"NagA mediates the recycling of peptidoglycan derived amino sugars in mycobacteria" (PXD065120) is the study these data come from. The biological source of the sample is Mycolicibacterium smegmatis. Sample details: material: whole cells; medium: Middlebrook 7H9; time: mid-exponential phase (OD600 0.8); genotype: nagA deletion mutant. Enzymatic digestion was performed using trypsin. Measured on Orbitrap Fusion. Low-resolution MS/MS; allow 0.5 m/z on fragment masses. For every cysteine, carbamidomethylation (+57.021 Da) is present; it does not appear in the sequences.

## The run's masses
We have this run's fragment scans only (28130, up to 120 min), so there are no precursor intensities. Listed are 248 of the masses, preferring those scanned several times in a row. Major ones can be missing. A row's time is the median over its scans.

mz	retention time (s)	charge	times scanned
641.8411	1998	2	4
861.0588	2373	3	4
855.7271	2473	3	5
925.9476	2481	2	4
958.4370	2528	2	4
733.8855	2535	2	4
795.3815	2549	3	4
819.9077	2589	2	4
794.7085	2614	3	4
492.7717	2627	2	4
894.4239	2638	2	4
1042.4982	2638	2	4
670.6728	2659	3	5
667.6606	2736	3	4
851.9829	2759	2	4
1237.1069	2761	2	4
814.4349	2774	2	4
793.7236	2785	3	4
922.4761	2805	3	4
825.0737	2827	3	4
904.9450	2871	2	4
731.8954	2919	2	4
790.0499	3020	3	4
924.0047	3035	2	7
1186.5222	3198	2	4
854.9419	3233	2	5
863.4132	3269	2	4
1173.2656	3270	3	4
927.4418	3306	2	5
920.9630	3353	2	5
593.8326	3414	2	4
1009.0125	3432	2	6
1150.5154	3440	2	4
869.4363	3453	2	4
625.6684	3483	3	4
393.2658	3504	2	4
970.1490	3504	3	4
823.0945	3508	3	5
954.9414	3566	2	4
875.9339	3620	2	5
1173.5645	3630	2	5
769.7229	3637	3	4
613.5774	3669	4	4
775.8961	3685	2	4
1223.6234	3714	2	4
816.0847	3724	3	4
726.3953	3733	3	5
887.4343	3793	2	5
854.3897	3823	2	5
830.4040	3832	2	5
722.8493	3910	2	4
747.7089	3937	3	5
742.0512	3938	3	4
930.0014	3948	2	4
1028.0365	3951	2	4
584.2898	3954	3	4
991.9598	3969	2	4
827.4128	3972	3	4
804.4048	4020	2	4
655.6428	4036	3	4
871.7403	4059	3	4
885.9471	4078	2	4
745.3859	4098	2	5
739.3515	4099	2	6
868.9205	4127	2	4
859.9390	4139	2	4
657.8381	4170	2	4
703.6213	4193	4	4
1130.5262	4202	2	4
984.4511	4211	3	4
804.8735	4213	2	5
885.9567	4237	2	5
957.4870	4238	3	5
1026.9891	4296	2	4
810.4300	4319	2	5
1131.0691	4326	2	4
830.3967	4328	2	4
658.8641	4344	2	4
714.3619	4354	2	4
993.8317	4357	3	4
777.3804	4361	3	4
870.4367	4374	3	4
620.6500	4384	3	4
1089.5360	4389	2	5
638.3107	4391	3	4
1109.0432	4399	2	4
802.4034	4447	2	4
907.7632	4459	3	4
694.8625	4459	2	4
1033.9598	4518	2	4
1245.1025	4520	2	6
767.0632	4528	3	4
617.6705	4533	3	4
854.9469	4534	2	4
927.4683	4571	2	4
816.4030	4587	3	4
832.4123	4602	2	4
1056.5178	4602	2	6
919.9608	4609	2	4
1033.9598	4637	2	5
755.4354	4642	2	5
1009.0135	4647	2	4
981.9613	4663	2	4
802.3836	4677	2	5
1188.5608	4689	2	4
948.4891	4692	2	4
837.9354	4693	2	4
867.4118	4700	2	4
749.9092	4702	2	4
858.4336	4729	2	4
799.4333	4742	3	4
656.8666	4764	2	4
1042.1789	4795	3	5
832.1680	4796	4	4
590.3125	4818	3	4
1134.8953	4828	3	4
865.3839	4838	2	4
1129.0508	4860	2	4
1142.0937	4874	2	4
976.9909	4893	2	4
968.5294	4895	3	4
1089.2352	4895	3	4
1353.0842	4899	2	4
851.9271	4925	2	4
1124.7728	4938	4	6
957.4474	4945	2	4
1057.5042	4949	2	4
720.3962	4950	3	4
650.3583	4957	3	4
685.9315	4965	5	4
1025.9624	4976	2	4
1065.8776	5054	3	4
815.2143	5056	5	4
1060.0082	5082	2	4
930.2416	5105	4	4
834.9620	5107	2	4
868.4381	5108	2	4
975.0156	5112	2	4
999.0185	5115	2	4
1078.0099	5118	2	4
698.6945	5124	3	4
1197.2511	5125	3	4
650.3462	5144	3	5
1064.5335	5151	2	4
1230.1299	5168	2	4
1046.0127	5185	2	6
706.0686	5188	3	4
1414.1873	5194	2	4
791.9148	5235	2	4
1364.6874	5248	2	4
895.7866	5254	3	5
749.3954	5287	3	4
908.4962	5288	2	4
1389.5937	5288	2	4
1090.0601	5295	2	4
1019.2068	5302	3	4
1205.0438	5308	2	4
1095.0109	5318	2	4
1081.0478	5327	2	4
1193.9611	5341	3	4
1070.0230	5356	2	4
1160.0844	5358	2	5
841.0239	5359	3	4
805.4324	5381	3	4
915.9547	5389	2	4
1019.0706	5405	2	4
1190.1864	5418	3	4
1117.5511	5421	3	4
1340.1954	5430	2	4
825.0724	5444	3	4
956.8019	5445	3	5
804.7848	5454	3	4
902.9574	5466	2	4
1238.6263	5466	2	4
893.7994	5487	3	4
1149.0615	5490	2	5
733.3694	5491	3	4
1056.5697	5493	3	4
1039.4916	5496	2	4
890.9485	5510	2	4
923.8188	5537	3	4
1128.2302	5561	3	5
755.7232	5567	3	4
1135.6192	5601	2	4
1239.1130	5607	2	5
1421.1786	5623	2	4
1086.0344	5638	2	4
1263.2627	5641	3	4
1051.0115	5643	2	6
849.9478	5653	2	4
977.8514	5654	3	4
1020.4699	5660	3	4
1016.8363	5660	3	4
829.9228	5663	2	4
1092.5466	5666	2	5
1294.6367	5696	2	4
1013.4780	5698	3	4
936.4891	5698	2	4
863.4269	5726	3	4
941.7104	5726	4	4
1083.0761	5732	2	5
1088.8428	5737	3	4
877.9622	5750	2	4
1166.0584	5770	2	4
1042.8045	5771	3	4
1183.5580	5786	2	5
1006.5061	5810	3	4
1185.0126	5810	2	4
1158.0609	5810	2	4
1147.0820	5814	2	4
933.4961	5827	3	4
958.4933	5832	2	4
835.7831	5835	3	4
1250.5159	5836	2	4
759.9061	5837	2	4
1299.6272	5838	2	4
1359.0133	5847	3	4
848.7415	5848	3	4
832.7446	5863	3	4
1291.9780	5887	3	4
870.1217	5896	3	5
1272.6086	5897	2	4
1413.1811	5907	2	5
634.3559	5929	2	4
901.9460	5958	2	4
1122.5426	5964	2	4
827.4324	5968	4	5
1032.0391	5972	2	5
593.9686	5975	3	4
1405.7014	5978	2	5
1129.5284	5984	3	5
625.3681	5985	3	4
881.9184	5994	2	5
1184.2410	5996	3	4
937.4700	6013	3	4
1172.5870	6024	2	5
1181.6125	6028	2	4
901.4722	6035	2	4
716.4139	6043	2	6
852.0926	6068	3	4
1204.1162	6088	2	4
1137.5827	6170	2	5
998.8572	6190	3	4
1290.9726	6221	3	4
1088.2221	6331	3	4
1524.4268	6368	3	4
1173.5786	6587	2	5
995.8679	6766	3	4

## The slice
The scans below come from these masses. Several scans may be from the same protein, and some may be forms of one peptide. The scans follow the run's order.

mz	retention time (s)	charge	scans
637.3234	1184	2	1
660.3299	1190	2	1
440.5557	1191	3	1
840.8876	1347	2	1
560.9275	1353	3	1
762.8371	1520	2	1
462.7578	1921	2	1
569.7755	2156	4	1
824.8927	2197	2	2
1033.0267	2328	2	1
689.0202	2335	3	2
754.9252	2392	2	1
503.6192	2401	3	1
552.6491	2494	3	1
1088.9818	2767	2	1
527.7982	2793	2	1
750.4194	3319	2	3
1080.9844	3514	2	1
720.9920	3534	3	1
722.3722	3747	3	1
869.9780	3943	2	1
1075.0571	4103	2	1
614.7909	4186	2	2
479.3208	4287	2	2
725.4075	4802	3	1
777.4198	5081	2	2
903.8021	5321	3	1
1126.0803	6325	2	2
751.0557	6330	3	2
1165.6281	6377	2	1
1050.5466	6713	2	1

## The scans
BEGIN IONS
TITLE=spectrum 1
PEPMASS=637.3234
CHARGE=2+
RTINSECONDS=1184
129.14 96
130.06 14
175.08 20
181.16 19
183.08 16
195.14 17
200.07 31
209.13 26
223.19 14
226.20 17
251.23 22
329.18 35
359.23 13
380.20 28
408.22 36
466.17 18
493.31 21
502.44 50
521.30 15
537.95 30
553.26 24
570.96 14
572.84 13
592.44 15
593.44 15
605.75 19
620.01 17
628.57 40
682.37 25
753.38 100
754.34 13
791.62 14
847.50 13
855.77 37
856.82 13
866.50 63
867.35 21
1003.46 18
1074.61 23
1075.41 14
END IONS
Fragment ions:
  175.08 y1
  329.18 y3
  466.17 y4
  553.26 y5
  682.37 y6
  753.38 y7
  866.50 y8
  1003.46 y9
  502.44 y9++
  1074.61 y10
  537.95 y10++
  200.07 b2
  408.22 b4
  521.30 b5
  592.44 b6
  183.08 b2-NH3
  380.20 a4
  493.31 a5
  628.57 precursor-H2O++
  754.34 y7 isotope
  867.35 y8 isotope
Interpretation: AQAHLAESHPGR 0.99
Protein: DUF1059 domain-containing protein (MSMEI_5021, I7FJG2)

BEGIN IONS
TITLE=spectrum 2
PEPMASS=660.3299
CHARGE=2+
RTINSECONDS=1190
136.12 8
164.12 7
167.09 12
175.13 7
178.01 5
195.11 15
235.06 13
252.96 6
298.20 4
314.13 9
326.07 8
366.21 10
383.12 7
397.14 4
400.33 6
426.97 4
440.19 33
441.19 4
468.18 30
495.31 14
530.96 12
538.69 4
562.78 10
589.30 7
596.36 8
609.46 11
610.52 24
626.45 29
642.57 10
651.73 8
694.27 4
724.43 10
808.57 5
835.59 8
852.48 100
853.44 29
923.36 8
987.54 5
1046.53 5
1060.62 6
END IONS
Fragment ions:
  400.33 y3
  626.45 y5
  852.48 y7
  426.97 y7++
  495.31 y8++
  1046.53 y9
  589.30 y10++
  468.18 b5
  694.27 b7
  383.12 y3-NH3
  609.46 y5-NH3
  835.59 y7-NH3
  440.19 a5
  853.44 y7 isotope
Interpretation: AAMGHPEPERPK 0.99
Protein: Molybdopterin molybdenumtransferase (MSMEG_0862, A0QQS7)

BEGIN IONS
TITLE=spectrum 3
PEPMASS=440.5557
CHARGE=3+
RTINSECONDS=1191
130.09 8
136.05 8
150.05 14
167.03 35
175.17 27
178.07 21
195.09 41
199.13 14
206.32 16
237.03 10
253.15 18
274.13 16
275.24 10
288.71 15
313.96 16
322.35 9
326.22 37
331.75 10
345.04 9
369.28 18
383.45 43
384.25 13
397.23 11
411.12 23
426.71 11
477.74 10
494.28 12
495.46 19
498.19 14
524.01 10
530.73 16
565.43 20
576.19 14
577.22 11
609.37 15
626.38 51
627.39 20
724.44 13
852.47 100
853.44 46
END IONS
Same neutral mass as scan 2, in a different charge state and at about the same time. Recurring here: scan 2's y5, y7, y7++ and y8++.
Fragment ions:
  626.38 y5
  313.96 y5++
  852.47 y7
  426.71 y7++
  495.46 y8++
  524.01 y9++
  274.13 b3
  565.43 b6
  130.09 y1-NH3
  609.37 y5-NH3
  627.39 y5 isotope
  853.44 y7 isotope
Interpretation: AAMGHPEPERPK 0.90
Protein: Molybdopterin molybdenumtransferase (MSMEG_0862, A0QQS7)

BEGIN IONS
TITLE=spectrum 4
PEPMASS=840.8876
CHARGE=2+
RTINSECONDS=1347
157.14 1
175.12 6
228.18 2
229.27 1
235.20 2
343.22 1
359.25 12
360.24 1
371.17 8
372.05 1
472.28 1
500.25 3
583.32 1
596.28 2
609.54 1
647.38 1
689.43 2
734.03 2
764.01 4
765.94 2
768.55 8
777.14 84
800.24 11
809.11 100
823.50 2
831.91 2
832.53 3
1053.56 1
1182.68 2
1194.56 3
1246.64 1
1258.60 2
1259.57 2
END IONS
Fragment ions:
  175.12 y1
  359.25 y3
  371.17 b3
  500.25 b4
  157.14 y1-H2O
  343.22 a3
  360.24 y3 isotope
  372.05 b3 isotope
Interpretation: RVDEM(ox)PM(ox)TQSDIAR 0.90
Protein: Adenylosuccinate synthetase (purA, A0QQH7)

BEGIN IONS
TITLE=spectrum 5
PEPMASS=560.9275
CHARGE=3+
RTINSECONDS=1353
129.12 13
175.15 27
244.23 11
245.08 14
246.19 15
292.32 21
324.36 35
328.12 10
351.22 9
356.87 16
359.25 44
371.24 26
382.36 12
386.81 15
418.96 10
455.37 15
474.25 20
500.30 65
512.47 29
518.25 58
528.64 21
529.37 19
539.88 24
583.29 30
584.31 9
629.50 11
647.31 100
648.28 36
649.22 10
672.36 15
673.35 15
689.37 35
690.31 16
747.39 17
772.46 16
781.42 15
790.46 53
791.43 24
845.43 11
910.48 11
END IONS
Same neutral mass as scan 4, in a different charge state and at about the same time. Recurring here: scan 4's b3, b4, y1 and y3.
Fragment ions:
  175.15 y1
  246.19 y2
  359.25 y3
  474.25 y4
  689.37 y6
  790.46 y7
  371.24 b3
  500.30 b4
  647.31 b5
  324.36 b5++
  672.36 y6-NH3
  772.46 y7-H2O
  386.81 y7-H2O++
  129.12 a1
  648.28 b5 isotope
  690.31 y6 isotope
  791.43 y7 isotope
Interpretation: RVDEM(ox)PM(ox)TQSDIAR 0.99
Protein: Adenylosuccinate synthetase (purA, A0QQH7)

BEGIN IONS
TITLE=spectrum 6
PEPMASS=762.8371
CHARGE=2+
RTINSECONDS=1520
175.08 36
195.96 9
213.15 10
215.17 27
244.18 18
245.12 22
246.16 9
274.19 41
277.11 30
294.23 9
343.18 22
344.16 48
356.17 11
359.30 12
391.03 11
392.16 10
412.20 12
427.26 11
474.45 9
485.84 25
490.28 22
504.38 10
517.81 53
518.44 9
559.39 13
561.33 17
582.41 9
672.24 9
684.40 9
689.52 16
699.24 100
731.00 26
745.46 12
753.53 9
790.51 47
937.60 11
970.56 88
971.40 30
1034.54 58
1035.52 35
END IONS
Relative to scan 4, the neutral mass is about 156.10 Da lighter. Recurring here: that scan's y1 and y3. Moved by the same mass: that scan's b3 to 215.17 (b2 here), b4 to 344.16 (b3 here).
Fragment ions:
  175.08 y1
  246.16 y2
  359.30 y3
  474.45 y4
  561.33 y5
  689.52 y6
  790.51 y7
  937.60 y8
  1034.54 y9
  517.81 y9++
  215.17 b2
  344.16 b3
  1035.52 y9 isotope
Interpretation: VDEM(ox)PM(ox)TQSDIAR 0.99
Protein: Adenylosuccinate synthetase (purA, A0QQH7)

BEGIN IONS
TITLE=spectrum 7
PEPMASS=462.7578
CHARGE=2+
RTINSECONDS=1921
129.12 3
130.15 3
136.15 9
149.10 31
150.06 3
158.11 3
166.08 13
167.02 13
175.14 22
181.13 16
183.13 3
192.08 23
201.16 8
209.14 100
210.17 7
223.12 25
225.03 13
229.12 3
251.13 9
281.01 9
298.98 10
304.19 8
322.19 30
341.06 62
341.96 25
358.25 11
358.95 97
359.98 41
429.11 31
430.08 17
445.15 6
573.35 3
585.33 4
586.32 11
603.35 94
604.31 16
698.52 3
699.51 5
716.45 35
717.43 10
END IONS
Fragment ions:
  175.14 y1
  603.35 y5
  716.45 y6
  358.95 y6++
  209.14 b2
  322.19 b3
  158.11 y1-NH3
  358.25 y3-NH3
  585.33 y5-H2O
  586.32 y5-NH3
  698.52 y6-H2O
  699.51 y6-NH3
  192.08 b2-NH3
  304.19 b3-H2O
  181.13 a2
  604.31 y5 isotope
  717.43 y6 isotope
Interpretation: AHLPMSLR 0.99
Protein: 4,4'-diaponeurosporenoate glycosyltransferase (MSMEG_1097, A0QRF4)

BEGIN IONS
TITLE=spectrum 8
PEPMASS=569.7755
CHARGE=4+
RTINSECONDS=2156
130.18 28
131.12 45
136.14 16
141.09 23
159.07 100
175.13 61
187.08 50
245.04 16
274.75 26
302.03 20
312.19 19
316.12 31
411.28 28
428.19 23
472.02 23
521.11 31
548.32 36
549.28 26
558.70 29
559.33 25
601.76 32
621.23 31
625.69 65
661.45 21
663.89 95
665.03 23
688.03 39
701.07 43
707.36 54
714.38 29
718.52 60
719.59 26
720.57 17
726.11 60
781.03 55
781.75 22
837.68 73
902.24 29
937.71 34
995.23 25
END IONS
Fragment ions:
  175.13 y1
  312.19 y2
  411.28 y3
  548.32 y4
  274.75 y4++
  661.45 y5
  718.52 y6
  428.19 y7++
  472.02 y8++
  688.03 y11++
  781.03 y13++
  837.68 y14++
  558.70 y14+++
  601.76 y15+++
  937.71 y16++
  625.69 y16+++
  995.23 y17++
  663.89 y17+++
  159.07 b2
  141.09 b2-H2O
  131.12 a2
  902.24 y15++ or b9
  719.59 y6 isotope
Interpretation: TGEDAELADRFESHGLHVHR 0.99
Protein: 4,4'-diaponeurosporenoate glycosyltransferase (MSMEG_1097, A0QRF4)

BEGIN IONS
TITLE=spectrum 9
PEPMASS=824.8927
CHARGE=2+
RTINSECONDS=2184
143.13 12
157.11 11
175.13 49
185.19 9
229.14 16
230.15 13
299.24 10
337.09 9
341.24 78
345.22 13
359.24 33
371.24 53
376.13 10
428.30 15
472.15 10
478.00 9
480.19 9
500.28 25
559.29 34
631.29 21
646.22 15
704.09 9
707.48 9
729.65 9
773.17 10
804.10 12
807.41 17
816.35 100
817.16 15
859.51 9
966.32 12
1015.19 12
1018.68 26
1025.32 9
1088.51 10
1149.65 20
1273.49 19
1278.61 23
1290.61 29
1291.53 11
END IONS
Compared with scan 4, the neutral mass is about 31.99 Da lighter. Shared peaks include that scan's b3, b4, y1 and y3.
Fragment ions:
  175.13 y1
  359.24 y3
  1149.65 y10
  1278.61 y11
  371.24 b3
  500.28 b4
  631.29 b5
  859.51 b7
  1088.51 b9
  1290.61 b11
  157.11 y1-H2O
  229.14 y2-NH3
  341.24 y3-H2O
  1273.49 b11-NH3
  816.35 precursor-H2O++
  1291.53 b11 isotope
Interpretation: RVDEMPMTQSDIAR 0.99
Protein: Adenylosuccinate synthetase (purA, A0QQH7)

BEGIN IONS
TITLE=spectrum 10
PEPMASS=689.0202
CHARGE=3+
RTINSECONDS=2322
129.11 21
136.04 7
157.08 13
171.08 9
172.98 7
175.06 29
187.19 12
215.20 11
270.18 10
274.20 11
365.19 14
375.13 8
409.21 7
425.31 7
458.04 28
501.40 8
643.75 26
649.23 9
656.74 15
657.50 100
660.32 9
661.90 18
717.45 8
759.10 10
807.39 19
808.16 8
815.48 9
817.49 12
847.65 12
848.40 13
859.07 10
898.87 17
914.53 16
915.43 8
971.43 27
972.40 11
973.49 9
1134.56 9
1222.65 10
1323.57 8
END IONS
Fragment ions:
  175.06 y1
  425.31 y3
  649.23 y5
  817.49 y7
  409.21 y7++
  914.53 y8
  971.43 y9
  1134.56 y10
  661.90 y12++
  848.40 y16++
  898.87 y17++
  157.08 b2
  270.18 b3
  129.11 a2
  136.04 imm(Y)
  915.43 y8 isotope
  972.40 y9 isotope
Interpretation: GVLTGDTVTSYGPPASHHLR 0.99
Protein: Molybdopterin molybdenumtransferase (MSMEG_0862, A0QQS7)

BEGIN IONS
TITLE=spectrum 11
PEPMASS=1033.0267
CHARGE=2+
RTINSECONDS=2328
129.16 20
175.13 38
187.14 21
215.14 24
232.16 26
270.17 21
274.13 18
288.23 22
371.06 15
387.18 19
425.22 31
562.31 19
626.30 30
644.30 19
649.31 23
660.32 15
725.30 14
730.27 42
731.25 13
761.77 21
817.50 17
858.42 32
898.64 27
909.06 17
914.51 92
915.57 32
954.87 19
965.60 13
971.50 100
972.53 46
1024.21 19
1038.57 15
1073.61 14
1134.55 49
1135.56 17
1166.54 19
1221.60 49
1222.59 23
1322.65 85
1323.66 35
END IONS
Same neutral mass as scan 10, in a different charge state and at about the same time. Recurring here: that scan's y1, y3, y5, y7, y8, y9, y10 and y17++.
Fragment ions:
  175.13 y1
  288.23 y2
  425.22 y3
  562.31 y4
  649.31 y5
  817.50 y7
  914.51 y8
  971.50 y9
  1134.55 y10
  1221.60 y11
  1322.65 y12
  761.77 y14++
  898.64 y17++
  954.87 y18++
  270.17 b3
  644.30 b7
  626.30 b7-H2O
  725.30 b8-H2O
  129.16 a2
  1024.21 precursor-H2O++
  915.57 y8 isotope
  972.53 y9 isotope
  1135.56 y10 isotope
  1222.59 y11 isotope
  1323.66 y12 isotope
Interpretation: GVLTGDTVTSYGPPASHHLR 0.99
Protein: Molybdopterin molybdenumtransferase (MSMEG_0862, A0QQS7)

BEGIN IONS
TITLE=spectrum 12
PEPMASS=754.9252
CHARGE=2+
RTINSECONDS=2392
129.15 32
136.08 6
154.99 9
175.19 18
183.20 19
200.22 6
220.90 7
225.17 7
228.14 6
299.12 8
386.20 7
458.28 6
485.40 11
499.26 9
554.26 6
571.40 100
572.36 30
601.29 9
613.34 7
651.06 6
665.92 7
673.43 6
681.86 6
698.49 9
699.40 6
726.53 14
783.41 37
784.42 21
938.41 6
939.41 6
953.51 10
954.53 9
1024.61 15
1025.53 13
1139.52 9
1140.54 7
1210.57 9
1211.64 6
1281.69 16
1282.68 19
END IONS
Fragment ions:
  175.19 y1
  571.40 y5
  783.41 y7
  953.51 y9
  1024.61 y10
  1139.52 y11
  1210.57 y12
  1281.69 y13
  228.14 b2
  299.12 b3
  485.40 b5
  613.34 b7
  726.53 b8
  938.41 b10
  554.26 y5-NH3
  681.86 y14-H2O++
  200.22 a2
  698.49 a8
  572.36 y5 isotope
  784.42 y7 isotope
  1140.54 y11 isotope
  1211.64 y12 isotope
Interpretation: KVAADAGIPDPTVVR 0.99
Protein: 6,7-dimethyl-8-ribityllumazine synthase (ribH, I7FD83)

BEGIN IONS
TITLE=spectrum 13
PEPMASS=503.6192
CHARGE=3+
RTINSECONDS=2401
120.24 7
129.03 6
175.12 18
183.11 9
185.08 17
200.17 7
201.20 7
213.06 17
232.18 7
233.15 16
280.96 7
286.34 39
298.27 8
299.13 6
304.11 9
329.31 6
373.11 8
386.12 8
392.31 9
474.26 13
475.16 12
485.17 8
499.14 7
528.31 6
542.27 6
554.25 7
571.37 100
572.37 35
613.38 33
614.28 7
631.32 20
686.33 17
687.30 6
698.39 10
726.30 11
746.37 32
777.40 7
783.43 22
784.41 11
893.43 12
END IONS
Same neutral mass as scan 12, at another charge and at about the same time. The peaks in common include that scan's b5, b7, b8, y1, y5 and y7.
Fragment ions:
  175.12 y1
  373.11 y3
  474.26 y4
  571.37 y5
  286.34 y5++
  686.33 y6
  783.43 y7
  392.31 y7++
  485.17 b5
  613.38 b7
  726.30 b8
  554.25 y5-NH3
  298.27 b7-H2O++
  200.17 a2
  528.31 a6
  698.39 a8
  572.37 y5 isotope
  614.28 b7 isotope
  687.30 y6 isotope
  784.41 y7 isotope
Interpretation: KVAADAGIPDPTVVR 0.98
Protein: 6,7-dimethyl-8-ribityllumazine synthase (ribH, I7FD83)

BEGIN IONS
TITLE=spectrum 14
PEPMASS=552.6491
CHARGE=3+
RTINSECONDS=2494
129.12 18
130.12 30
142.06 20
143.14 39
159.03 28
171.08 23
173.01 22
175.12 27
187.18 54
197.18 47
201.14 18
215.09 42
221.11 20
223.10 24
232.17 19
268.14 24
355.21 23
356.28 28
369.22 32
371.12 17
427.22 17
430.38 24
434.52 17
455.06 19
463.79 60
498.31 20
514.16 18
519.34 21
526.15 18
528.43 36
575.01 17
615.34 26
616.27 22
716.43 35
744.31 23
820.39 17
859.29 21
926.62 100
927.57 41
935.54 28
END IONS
Fragment ions:
  175.12 y1
  615.34 y6
  716.43 y7
  926.62 y9
  463.79 y9++
  215.09 b2
  519.34 y10-H2O++
  197.18 b2-H2O
  268.14 b3-H2O
  369.22 b4-H2O
  187.18 a2
  528.43 y5 or y10++
  927.57 y9 isotope
Interpretation: LTATLTEPLTSPAGKR 0.90
Protein: Molybdopterin molybdenumtransferase (MSMEG_0862, A0QQS7)

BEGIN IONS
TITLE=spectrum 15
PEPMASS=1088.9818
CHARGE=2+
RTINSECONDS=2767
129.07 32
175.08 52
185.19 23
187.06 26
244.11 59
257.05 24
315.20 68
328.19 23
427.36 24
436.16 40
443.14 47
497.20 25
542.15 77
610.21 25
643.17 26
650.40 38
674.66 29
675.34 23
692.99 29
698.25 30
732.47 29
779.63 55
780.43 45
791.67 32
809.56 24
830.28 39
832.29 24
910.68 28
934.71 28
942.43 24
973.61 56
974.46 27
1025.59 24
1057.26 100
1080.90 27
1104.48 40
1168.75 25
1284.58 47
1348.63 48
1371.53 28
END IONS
Fragment ions:
  175.08 y1
  436.16 y3
  650.40 y5
  1104.48 y9
  1348.63 y11
  674.66 y11++
  187.06 b2
  244.11 b3
  315.20 b4
  443.14 b5
  542.15 b6
  809.56 y14-H2O++
  1080.90 precursor-NH3++
Interpretation: DAGAQVISSPM(ox)SHDDVDNFR 0.99
Protein: Molybdopterin molybdenumtransferase (MSMEG_0862, A0QQS7)

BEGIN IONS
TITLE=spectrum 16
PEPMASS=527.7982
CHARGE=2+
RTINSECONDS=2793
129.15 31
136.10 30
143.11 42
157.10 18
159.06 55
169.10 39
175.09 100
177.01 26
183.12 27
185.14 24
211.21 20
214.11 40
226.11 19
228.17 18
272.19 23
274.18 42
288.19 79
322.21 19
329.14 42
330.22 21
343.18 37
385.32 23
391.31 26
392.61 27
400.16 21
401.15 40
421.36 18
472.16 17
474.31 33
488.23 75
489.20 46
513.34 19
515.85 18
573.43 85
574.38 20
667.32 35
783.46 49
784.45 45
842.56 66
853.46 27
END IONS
Fragment ions:
  175.09 y1
  288.19 y2
  474.31 y4
  573.43 y5
  783.46 y7
  143.11 b2
  272.19 b3
  157.10 y1-H2O
  385.32 y3-H2O
  574.38 y5 isotope
Interpretation: AAEPIVADLR 0.99
Protein: Wyosine base formation (MSMEI_6734, I7FPF0)

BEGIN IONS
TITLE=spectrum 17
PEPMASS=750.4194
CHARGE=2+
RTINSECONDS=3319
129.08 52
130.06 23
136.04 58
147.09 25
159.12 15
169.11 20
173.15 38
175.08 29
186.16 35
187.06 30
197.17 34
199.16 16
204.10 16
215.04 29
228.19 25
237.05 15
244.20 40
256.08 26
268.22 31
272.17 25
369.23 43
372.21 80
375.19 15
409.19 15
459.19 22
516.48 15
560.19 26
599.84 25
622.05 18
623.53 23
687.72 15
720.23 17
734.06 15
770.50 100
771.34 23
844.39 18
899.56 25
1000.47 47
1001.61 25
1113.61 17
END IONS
Compared with scan 14, the neutral mass is about 156.10 Da lighter. Recurring here: that scan's b2. Moved by the same mass: scan 14's y6 to 459.19 (y5 here), y7 to 560.19 (y6 here), y9 to 770.50 (y8 here).
Fragment ions:
  147.09 y1
  204.10 y2
  372.21 y4
  459.19 y5
  560.19 y6
  770.50 y8
  899.56 y9
  1000.47 y10
  1113.61 y11
  215.04 b2
  129.08 y1-H2O
  186.16 y2-H2O
  197.17 b2-H2O
  268.22 b3-H2O
  369.23 b4-H2O
  771.34 y8 isotope
  1001.61 y10 isotope
Interpretation: LTATLTEPLTSPAGK 0.99
Protein: Molybdopterin molybdenumtransferase (MSMEG_0862, A0QQS7)

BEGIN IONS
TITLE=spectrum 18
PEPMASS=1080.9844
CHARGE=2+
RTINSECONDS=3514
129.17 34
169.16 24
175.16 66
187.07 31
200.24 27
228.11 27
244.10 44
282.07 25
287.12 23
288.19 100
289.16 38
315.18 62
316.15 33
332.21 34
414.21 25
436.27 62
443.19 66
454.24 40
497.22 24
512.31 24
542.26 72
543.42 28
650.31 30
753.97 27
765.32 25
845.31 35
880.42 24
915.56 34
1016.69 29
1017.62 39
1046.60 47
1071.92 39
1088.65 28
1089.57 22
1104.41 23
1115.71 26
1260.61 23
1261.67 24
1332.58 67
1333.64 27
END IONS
Relative to scan 15, this peptide measures about 15.99 Da lighter. The peaks in common include that scan's b3, b4, b5, b6, y1, y3, y5 and y9. Shifted by that mass: that scan's y11 to 1332.58.
Fragment ions:
  175.16 y1
  436.27 y3
  650.31 y5
  765.32 y6
  880.42 y7
  1017.62 y8
  1104.41 y9
  1332.58 y11
  753.97 y13++
  187.07 b2
  244.10 b3
  315.18 b4
  443.19 b5
  542.26 b6
  169.16 b2-H2O
  287.12 a4
  1071.92 precursor-H2O++
  543.42 b6 isotope
  1333.64 y11 isotope
Interpretation: DAGAQVISSPMSHDDVDNFR 0.99
Protein: Molybdopterin molybdenumtransferase (MSMEG_0862, A0QQS7)

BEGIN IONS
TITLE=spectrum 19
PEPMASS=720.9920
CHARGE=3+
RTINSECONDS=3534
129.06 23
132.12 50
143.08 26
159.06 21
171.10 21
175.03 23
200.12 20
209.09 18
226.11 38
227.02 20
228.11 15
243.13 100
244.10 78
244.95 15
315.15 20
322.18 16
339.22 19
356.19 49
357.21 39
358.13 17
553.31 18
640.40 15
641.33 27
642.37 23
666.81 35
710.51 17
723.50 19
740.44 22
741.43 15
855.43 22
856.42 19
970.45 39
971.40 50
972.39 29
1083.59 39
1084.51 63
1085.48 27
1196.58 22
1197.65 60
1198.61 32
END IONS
Against scan 15, the neutral mass is about 15.99 Da lighter. Recurring here: scan 15's b4 and y1. Moved by the same mass, divided by the ion's charge: scan 15's y11++ to 666.81.
Fragment ions:
  175.03 y1
  322.18 y2
  666.81 y11++
  710.51 y12++
  640.40 y17+++
  315.15 b4
  641.33 b13++
  226.11 b3-H2O
  159.06 a2
Interpretation: DAGAQVISSPMSHDDVDNFR 0.90
Protein: Molybdopterin molybdenumtransferase (MSMEG_0862, A0QQS7)

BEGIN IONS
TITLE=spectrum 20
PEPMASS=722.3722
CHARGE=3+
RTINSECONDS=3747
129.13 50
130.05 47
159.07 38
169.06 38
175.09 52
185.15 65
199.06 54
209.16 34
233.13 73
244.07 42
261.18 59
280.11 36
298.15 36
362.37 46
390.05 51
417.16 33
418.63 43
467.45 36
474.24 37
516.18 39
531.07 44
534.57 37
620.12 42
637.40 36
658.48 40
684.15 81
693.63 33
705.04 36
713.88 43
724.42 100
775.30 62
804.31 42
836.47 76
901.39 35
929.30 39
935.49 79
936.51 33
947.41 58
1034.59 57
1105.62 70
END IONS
Fragment ions:
  175.09 y1
  836.47 y7
  935.49 y8
  1034.59 y9
  1105.62 y10
  261.18 b2
  947.41 b8
  531.07 b9++
  233.13 a2
  936.51 y8 isotope
Interpretation: M(ox)LESQVDQIAVVIPAHNER 0.99
Protein: 4,4'-diaponeurosporenoate glycosyltransferase (MSMEG_1097, A0QRF4)

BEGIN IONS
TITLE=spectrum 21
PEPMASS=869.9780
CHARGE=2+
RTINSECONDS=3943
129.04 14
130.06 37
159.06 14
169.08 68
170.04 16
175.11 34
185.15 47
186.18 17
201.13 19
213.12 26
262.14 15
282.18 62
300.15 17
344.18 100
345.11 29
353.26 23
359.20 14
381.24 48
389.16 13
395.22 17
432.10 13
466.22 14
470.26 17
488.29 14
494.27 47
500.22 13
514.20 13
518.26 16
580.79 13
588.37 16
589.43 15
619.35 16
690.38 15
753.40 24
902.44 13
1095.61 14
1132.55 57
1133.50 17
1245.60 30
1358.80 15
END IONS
Fragment ions:
  389.16 y4
  518.26 y5
  690.38 y7
  1132.55 y11
  1245.60 y12
  1358.80 y13
  169.08 b2
  282.18 b3
  381.24 b4
  494.27 b5
  129.04 y1-H2O
  130.06 y1-NH3
  500.22 y5-H2O
  353.26 a4
  159.06 imm(W)
  1133.50 y11 isotope
Interpretation: PAIVLIGAQWGDEGKGK 0.99
Protein: Adenylosuccinate synthetase (purA, A0QQH7)

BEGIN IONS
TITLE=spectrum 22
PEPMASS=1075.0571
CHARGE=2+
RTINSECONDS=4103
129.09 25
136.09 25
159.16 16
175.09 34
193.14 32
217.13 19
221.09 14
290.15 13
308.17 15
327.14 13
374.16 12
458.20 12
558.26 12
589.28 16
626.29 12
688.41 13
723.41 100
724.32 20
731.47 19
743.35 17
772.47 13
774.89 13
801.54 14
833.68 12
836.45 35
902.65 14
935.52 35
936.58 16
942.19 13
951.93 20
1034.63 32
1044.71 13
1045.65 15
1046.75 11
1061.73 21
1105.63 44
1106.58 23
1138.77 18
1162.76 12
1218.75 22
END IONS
Relative to scan 20, the neutral mass is about 16.00 Da lighter. Recurring here: scan 20's y1, y7, y8, y9 and y10.
Fragment ions:
  175.09 y1
  626.29 y5
  723.41 y6
  836.45 y7
  935.52 y8
  1034.63 y9
  1105.63 y10
  1218.75 y11
  731.47 y13++
  374.16 b3
  589.28 b5
  688.41 b6
  217.13 a2
  724.32 y6 isotope
  936.58 y8 isotope
  1106.58 y10 isotope
Interpretation: MLESQVDQIAVVIPAHNER 0.99
Protein: 4,4'-diaponeurosporenoate glycosyltransferase (MSMEG_1097, A0QRF4)

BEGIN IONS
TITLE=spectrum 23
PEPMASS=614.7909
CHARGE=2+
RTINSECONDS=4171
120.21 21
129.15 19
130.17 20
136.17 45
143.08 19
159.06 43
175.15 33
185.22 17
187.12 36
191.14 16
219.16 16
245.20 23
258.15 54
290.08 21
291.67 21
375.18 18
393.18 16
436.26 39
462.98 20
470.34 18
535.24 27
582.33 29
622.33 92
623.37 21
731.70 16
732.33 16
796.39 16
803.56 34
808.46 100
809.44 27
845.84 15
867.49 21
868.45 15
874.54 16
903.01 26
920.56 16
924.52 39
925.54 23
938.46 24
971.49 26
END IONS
Fragment ions:
  175.15 y1
  436.26 y4
  535.24 y5
  622.33 y6
  808.46 y7
  971.49 y8
  187.12 b2
  258.15 b3
  393.18 a4
  120.21 imm(F)
  136.17 imm(Y)
  623.37 y6 isotope
  809.44 y7 isotope
Interpretation: ADAYWSVGGFR 0.99
Protein: 4,4'-diaponeurosporenoate glycosyltransferase (MSMEG_1097, A0QRF4)

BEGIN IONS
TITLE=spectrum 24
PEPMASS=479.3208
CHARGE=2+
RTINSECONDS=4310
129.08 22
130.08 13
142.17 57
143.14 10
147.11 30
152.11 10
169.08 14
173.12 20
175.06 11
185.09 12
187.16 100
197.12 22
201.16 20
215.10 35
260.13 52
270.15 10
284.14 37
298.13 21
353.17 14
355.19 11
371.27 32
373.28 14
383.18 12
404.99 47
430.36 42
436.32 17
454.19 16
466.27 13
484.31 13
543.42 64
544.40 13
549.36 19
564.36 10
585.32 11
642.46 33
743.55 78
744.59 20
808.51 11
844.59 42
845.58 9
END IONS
Fragment ions:
  147.11 y1
  260.13 y2
  373.28 y3
  430.36 y4
  543.42 y5
  642.46 y6
  743.55 y7
  844.59 y8
  215.10 b2
  585.32 b6
  129.08 y1-H2O
  355.19 y3-H2O
  197.12 b2-H2O
  298.13 b3-H2O
  187.16 a2
  544.40 y5 isotope
  744.59 y7 isotope
  845.58 y8 isotope
Interpretation: ITTVLGILK 0.99
Protein: Adenylosuccinate synthetase (purA, A0QQH7)

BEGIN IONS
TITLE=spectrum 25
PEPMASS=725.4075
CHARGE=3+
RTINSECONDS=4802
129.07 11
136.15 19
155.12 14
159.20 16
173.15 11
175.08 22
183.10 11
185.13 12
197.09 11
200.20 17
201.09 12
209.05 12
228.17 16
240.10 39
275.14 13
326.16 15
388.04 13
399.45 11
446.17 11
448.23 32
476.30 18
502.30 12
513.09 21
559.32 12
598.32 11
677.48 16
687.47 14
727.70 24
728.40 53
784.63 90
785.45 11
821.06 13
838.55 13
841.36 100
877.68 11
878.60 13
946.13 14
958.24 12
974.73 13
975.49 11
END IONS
Fragment ions:
  175.08 y1
  838.55 y7
  598.32 y10++
  399.45 y10+++
  677.48 y12++
  728.40 y13++
  784.63 y14++
  841.36 y15++
  946.13 y17++
  974.73 y18++
  209.05 b2-H2O
  476.30 b5-H2O
  159.20 imm(W)
Interpretation: EPGPILITASSNRPPAVLWR 0.90
Protein: 3'(2'),5-bisphosphonucleoside 3'(2')-phosphohydrolase (cysQ, I7FGK6)

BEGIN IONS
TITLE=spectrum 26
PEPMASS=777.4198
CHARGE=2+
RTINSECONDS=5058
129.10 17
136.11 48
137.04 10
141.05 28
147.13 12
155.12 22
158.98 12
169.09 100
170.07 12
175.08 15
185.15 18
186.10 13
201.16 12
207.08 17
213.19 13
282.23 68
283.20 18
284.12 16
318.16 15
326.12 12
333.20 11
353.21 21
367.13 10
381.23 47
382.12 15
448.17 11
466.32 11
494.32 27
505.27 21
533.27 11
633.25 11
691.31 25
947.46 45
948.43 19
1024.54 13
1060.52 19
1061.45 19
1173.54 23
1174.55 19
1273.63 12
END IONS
Against scan 21, the neutral mass is about 185.12 Da lighter. Recurring here: that scan's b2, b3, b4 and b5. Shifted by that mass: scan 21's y5 to 333.20 (y3 here), y7 to 505.27 (y5 here), y11 to 947.46 (y9 here), y12 to 1060.52 (y10 here), y13 to 1173.54 (y11 here).
Fragment ions:
  147.13 y1
  333.20 y3
  448.17 y4
  505.27 y5
  691.31 y6
  947.46 y9
  1060.52 y10
  1173.54 y11
  169.09 b2
  282.23 b3
  381.23 b4
  494.32 b5
  129.10 y1-H2O
  141.05 a2
  353.21 a4
  466.32 a5
  158.98 imm(W)
  382.12 b4 isotope
  948.43 y9 isotope
  1174.55 y11 isotope
Interpretation: PAIVLIGAQWGDEGK 0.99
Protein: Adenylosuccinate synthetase (purA, A0QQH7)

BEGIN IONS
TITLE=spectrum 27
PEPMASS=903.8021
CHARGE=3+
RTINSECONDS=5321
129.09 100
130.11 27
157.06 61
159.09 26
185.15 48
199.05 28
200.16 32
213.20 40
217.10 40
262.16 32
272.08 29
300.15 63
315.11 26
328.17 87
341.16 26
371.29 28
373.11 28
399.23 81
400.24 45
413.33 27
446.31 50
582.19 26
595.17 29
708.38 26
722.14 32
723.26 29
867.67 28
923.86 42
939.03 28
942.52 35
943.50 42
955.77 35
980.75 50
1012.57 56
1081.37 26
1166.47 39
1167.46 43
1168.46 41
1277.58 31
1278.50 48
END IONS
Fragment ions:
  262.16 y2
  446.31 y4
  942.52 y8
  955.77 y17++
  1277.58 y23++
  157.06 b2
  272.08 b3
  373.11 b4
  129.09 a2 or y1-H2O
Interpretation: GVDTSNLLISADAHLLM(ox)PYHVAIDK 0.90
Protein: Adenylosuccinate synthetase (purA, A0QQH7)

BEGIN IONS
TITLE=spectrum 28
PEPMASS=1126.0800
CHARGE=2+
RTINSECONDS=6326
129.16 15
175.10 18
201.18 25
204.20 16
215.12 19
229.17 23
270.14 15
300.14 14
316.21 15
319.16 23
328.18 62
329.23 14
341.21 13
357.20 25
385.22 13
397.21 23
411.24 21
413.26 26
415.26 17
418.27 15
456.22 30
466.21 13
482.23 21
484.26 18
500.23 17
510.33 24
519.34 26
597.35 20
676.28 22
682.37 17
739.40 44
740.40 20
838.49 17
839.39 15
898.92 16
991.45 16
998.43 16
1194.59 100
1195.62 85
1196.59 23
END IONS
Fragment ions:
  204.20 y2
  319.16 y3
  418.27 y4
  519.34 y5
  682.37 y6
  739.40 y7
  838.49 y8
  998.43 y9
  1194.59 y11
  229.17 b2
  328.18 b3
  129.16 y1-H2O
  510.33 b5-H2O
  597.35 b6-H2O
  201.18 a2
  300.14 a3
  413.26 a4
  740.40 y7 isotope
  1195.62 y11 isotope
Interpretation: LDVLSSLETVPVCVGYTVDGK 0.98
Protein: Adenylosuccinate synthetase (purA, A0QQH7)

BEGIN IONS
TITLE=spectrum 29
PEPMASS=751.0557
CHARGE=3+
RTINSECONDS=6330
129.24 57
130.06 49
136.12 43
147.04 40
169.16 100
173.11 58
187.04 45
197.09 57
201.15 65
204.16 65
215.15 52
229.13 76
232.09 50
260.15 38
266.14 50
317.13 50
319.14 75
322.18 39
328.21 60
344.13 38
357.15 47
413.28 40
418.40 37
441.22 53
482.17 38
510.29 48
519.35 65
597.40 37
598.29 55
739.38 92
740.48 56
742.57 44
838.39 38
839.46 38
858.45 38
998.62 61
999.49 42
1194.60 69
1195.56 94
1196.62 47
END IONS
The same neutral mass as scan 28, in a different charge state and at about the same time. Recurring here: scan 28's y2, y3, y4, y5, y7, y8, y9 and y11.
Fragment ions:
  147.04 y1
  204.16 y2
  319.14 y3
  418.40 y4
  519.35 y5
  260.15 y5++
  739.38 y7
  838.39 y8
  998.62 y9
  1194.60 y11
  598.29 y11++
  229.13 b2
  328.21 b3
  441.22 b4
  510.29 b5-H2O
  201.15 a2
  136.12 imm(Y)
  740.48 y7 isotope
  999.49 y9 isotope
Interpretation: LDVLSSLETVPVCVGYTVDGK 0.99
Protein: Adenylosuccinate synthetase (purA, A0QQH7)

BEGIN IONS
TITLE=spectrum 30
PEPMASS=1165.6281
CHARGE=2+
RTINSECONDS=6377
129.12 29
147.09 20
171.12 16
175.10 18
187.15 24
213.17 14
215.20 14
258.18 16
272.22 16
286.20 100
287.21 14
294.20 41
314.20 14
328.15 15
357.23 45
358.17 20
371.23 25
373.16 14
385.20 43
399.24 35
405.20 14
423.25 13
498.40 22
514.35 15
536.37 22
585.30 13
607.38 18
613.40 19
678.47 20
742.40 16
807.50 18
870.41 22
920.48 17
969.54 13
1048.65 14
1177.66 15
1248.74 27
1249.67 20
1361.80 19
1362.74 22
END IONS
Fragment ions:
  147.09 y1
  294.20 y2
  423.25 y3
  536.37 y4
  607.38 y5
  678.47 y6
  807.50 y7
  920.48 y8
  1048.65 y9
  1177.66 y10
  1248.74 y11
  1361.80 y12
  171.12 b2
  286.20 b3
  385.20 b4
  498.40 b5
  613.40 b6
  742.40 b7
  870.41 b8
  969.54 b9
  129.12 y1-H2O
  405.20 y3-H2O
  258.18 a3
  357.23 a4
  585.30 a6
  1249.67 y11 isotope
Interpretation: VADVLDEQVLAEKIEAALEFK 0.99
Protein: Adenylosuccinate synthetase (purA, A0QQH7)

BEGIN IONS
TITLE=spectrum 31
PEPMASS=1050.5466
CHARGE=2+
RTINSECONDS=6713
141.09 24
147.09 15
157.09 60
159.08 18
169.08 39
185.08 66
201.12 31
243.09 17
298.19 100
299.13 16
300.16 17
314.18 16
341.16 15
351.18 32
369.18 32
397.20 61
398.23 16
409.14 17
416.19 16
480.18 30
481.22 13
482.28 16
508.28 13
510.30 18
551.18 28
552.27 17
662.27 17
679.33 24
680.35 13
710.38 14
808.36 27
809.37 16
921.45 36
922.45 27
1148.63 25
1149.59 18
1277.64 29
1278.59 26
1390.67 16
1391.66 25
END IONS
Fragment ions:
  147.09 y1
  351.18 y3
  480.18 y4
  551.18 y5
  679.33 y6
  808.36 y7
  921.45 y8
  1148.63 y10
  1277.64 y11
  1390.67 y12
  185.08 b2
  314.18 b3
  482.28 b5
  710.38 b7
  662.27 y6-NH3
  157.09 a2
  481.22 y4 isotope
  680.35 y6 isotope
  809.37 y7 isotope
  922.45 y8 isotope
  1149.59 y10 isotope
  1278.59 y11 isotope
Interpretation: ALEPAEVLENLLEQAEGFK 0.99
Protein: Adenylosuccinate synthetase (purA, A0QQH7)

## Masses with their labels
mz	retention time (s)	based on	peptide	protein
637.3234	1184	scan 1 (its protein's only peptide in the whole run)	AQAHLAESHPGR	DUF1059 domain-containing protein (I7FJG2) (rests on one peptide)
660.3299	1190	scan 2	AAMGHPEPERPK	Molybdopterin molybdenumtransferase (A0QQS7)
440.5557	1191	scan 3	AAMGHPEPERPK	Molybdopterin molybdenumtransferase (A0QQS7)
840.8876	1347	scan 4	RVDEM(ox)PM(ox)TQSDIAR	purA
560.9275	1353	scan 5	RVDEM(ox)PM(ox)TQSDIAR	purA
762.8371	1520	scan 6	VDEM(ox)PM(ox)TQSDIAR	purA
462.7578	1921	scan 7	AHLPMSLR	4,4'-diaponeurosporenoate glycosyltransferase (A0QRF4)
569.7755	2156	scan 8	TGEDAELADRFESHGLHVHR	4,4'-diaponeurosporenoate glycosyltransferase (A0QRF4)
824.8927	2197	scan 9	RVDEMPMTQSDIAR	purA
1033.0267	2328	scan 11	GVLTGDTVTSYGPPASHHLR	Molybdopterin molybdenumtransferase (A0QQS7)
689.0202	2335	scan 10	GVLTGDTVTSYGPPASHHLR	Molybdopterin molybdenumtransferase (A0QQS7)
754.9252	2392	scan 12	KVAADAGIPDPTVVR	ribH
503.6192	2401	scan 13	KVAADAGIPDPTVVR	ribH
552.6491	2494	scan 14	LTATLTEPLTSPAGKR	Molybdopterin molybdenumtransferase (A0QQS7)
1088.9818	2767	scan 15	DAGAQVISSPM(ox)SHDDVDNFR	Molybdopterin molybdenumtransferase (A0QQS7)
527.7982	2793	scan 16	AAEPIVADLR	Wyosine base formation (I7FPF0)
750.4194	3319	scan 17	LTATLTEPLTSPAGK	Molybdopterin molybdenumtransferase (A0QQS7)
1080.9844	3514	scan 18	DAGAQVISSPMSHDDVDNFR	Molybdopterin molybdenumtransferase (A0QQS7)
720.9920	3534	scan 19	DAGAQVISSPMSHDDVDNFR	Molybdopterin molybdenumtransferase (A0QQS7)
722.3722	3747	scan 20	M(ox)LESQVDQIAVVIPAHNER	4,4'-diaponeurosporenoate glycosyltransferase (A0QRF4)
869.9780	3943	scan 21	PAIVLIGAQWGDEGKGK	purA
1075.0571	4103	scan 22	MLESQVDQIAVVIPAHNER	4,4'-diaponeurosporenoate glycosyltransferase (A0QRF4)
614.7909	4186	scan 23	ADAYWSVGGFR	4,4'-diaponeurosporenoate glycosyltransferase (A0QRF4)
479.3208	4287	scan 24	ITTVLGILK	purA
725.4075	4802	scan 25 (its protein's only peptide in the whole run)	EPGPILITASSNRPPAVLWR	cysQ (rests on one peptide)
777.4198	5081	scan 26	PAIVLIGAQWGDEGK	purA
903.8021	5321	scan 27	GVDTSNLLISADAHLLM(ox)PYHVAIDK	purA
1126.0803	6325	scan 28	LDVLSSLETVPVCVGYTVDGK	purA
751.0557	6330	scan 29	LDVLSSLETVPVCVGYTVDGK	purA
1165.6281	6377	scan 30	VADVLDEQVLAEKIEAALEFK	purA
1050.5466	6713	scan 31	ALEPAEVLENLLEQAEGFK	purA

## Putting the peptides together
- Scans 2, 3, 10, 11, 14, 15, 17, 18 and 19: 5 peptides of Molybdopterin molybdenumtransferase (MSMEG_0862, A0QQS7). These scans cover residues 216-235, 317-344 and 349-368 of its 398 residues.
- Scans 4, 5, 6, 9, 21, 24, 26, 27, 28, 29, 30 and 31: 9 peptides of Adenylosuccinate synthetase (purA, A0QQH7). These scans cover residues 2-18, 91-115, 148-168, 180-198, 259-267 and 332-366 of its 431 residues.
- Scans 7, 8, 20, 22 and 23: 4 peptides of 4,4'-diaponeurosporenoate glycosyltransferase (MSMEG_1097, A0QRF4). These scans cover residues 1-27, 154-164 and 168-187 of its 227 residues.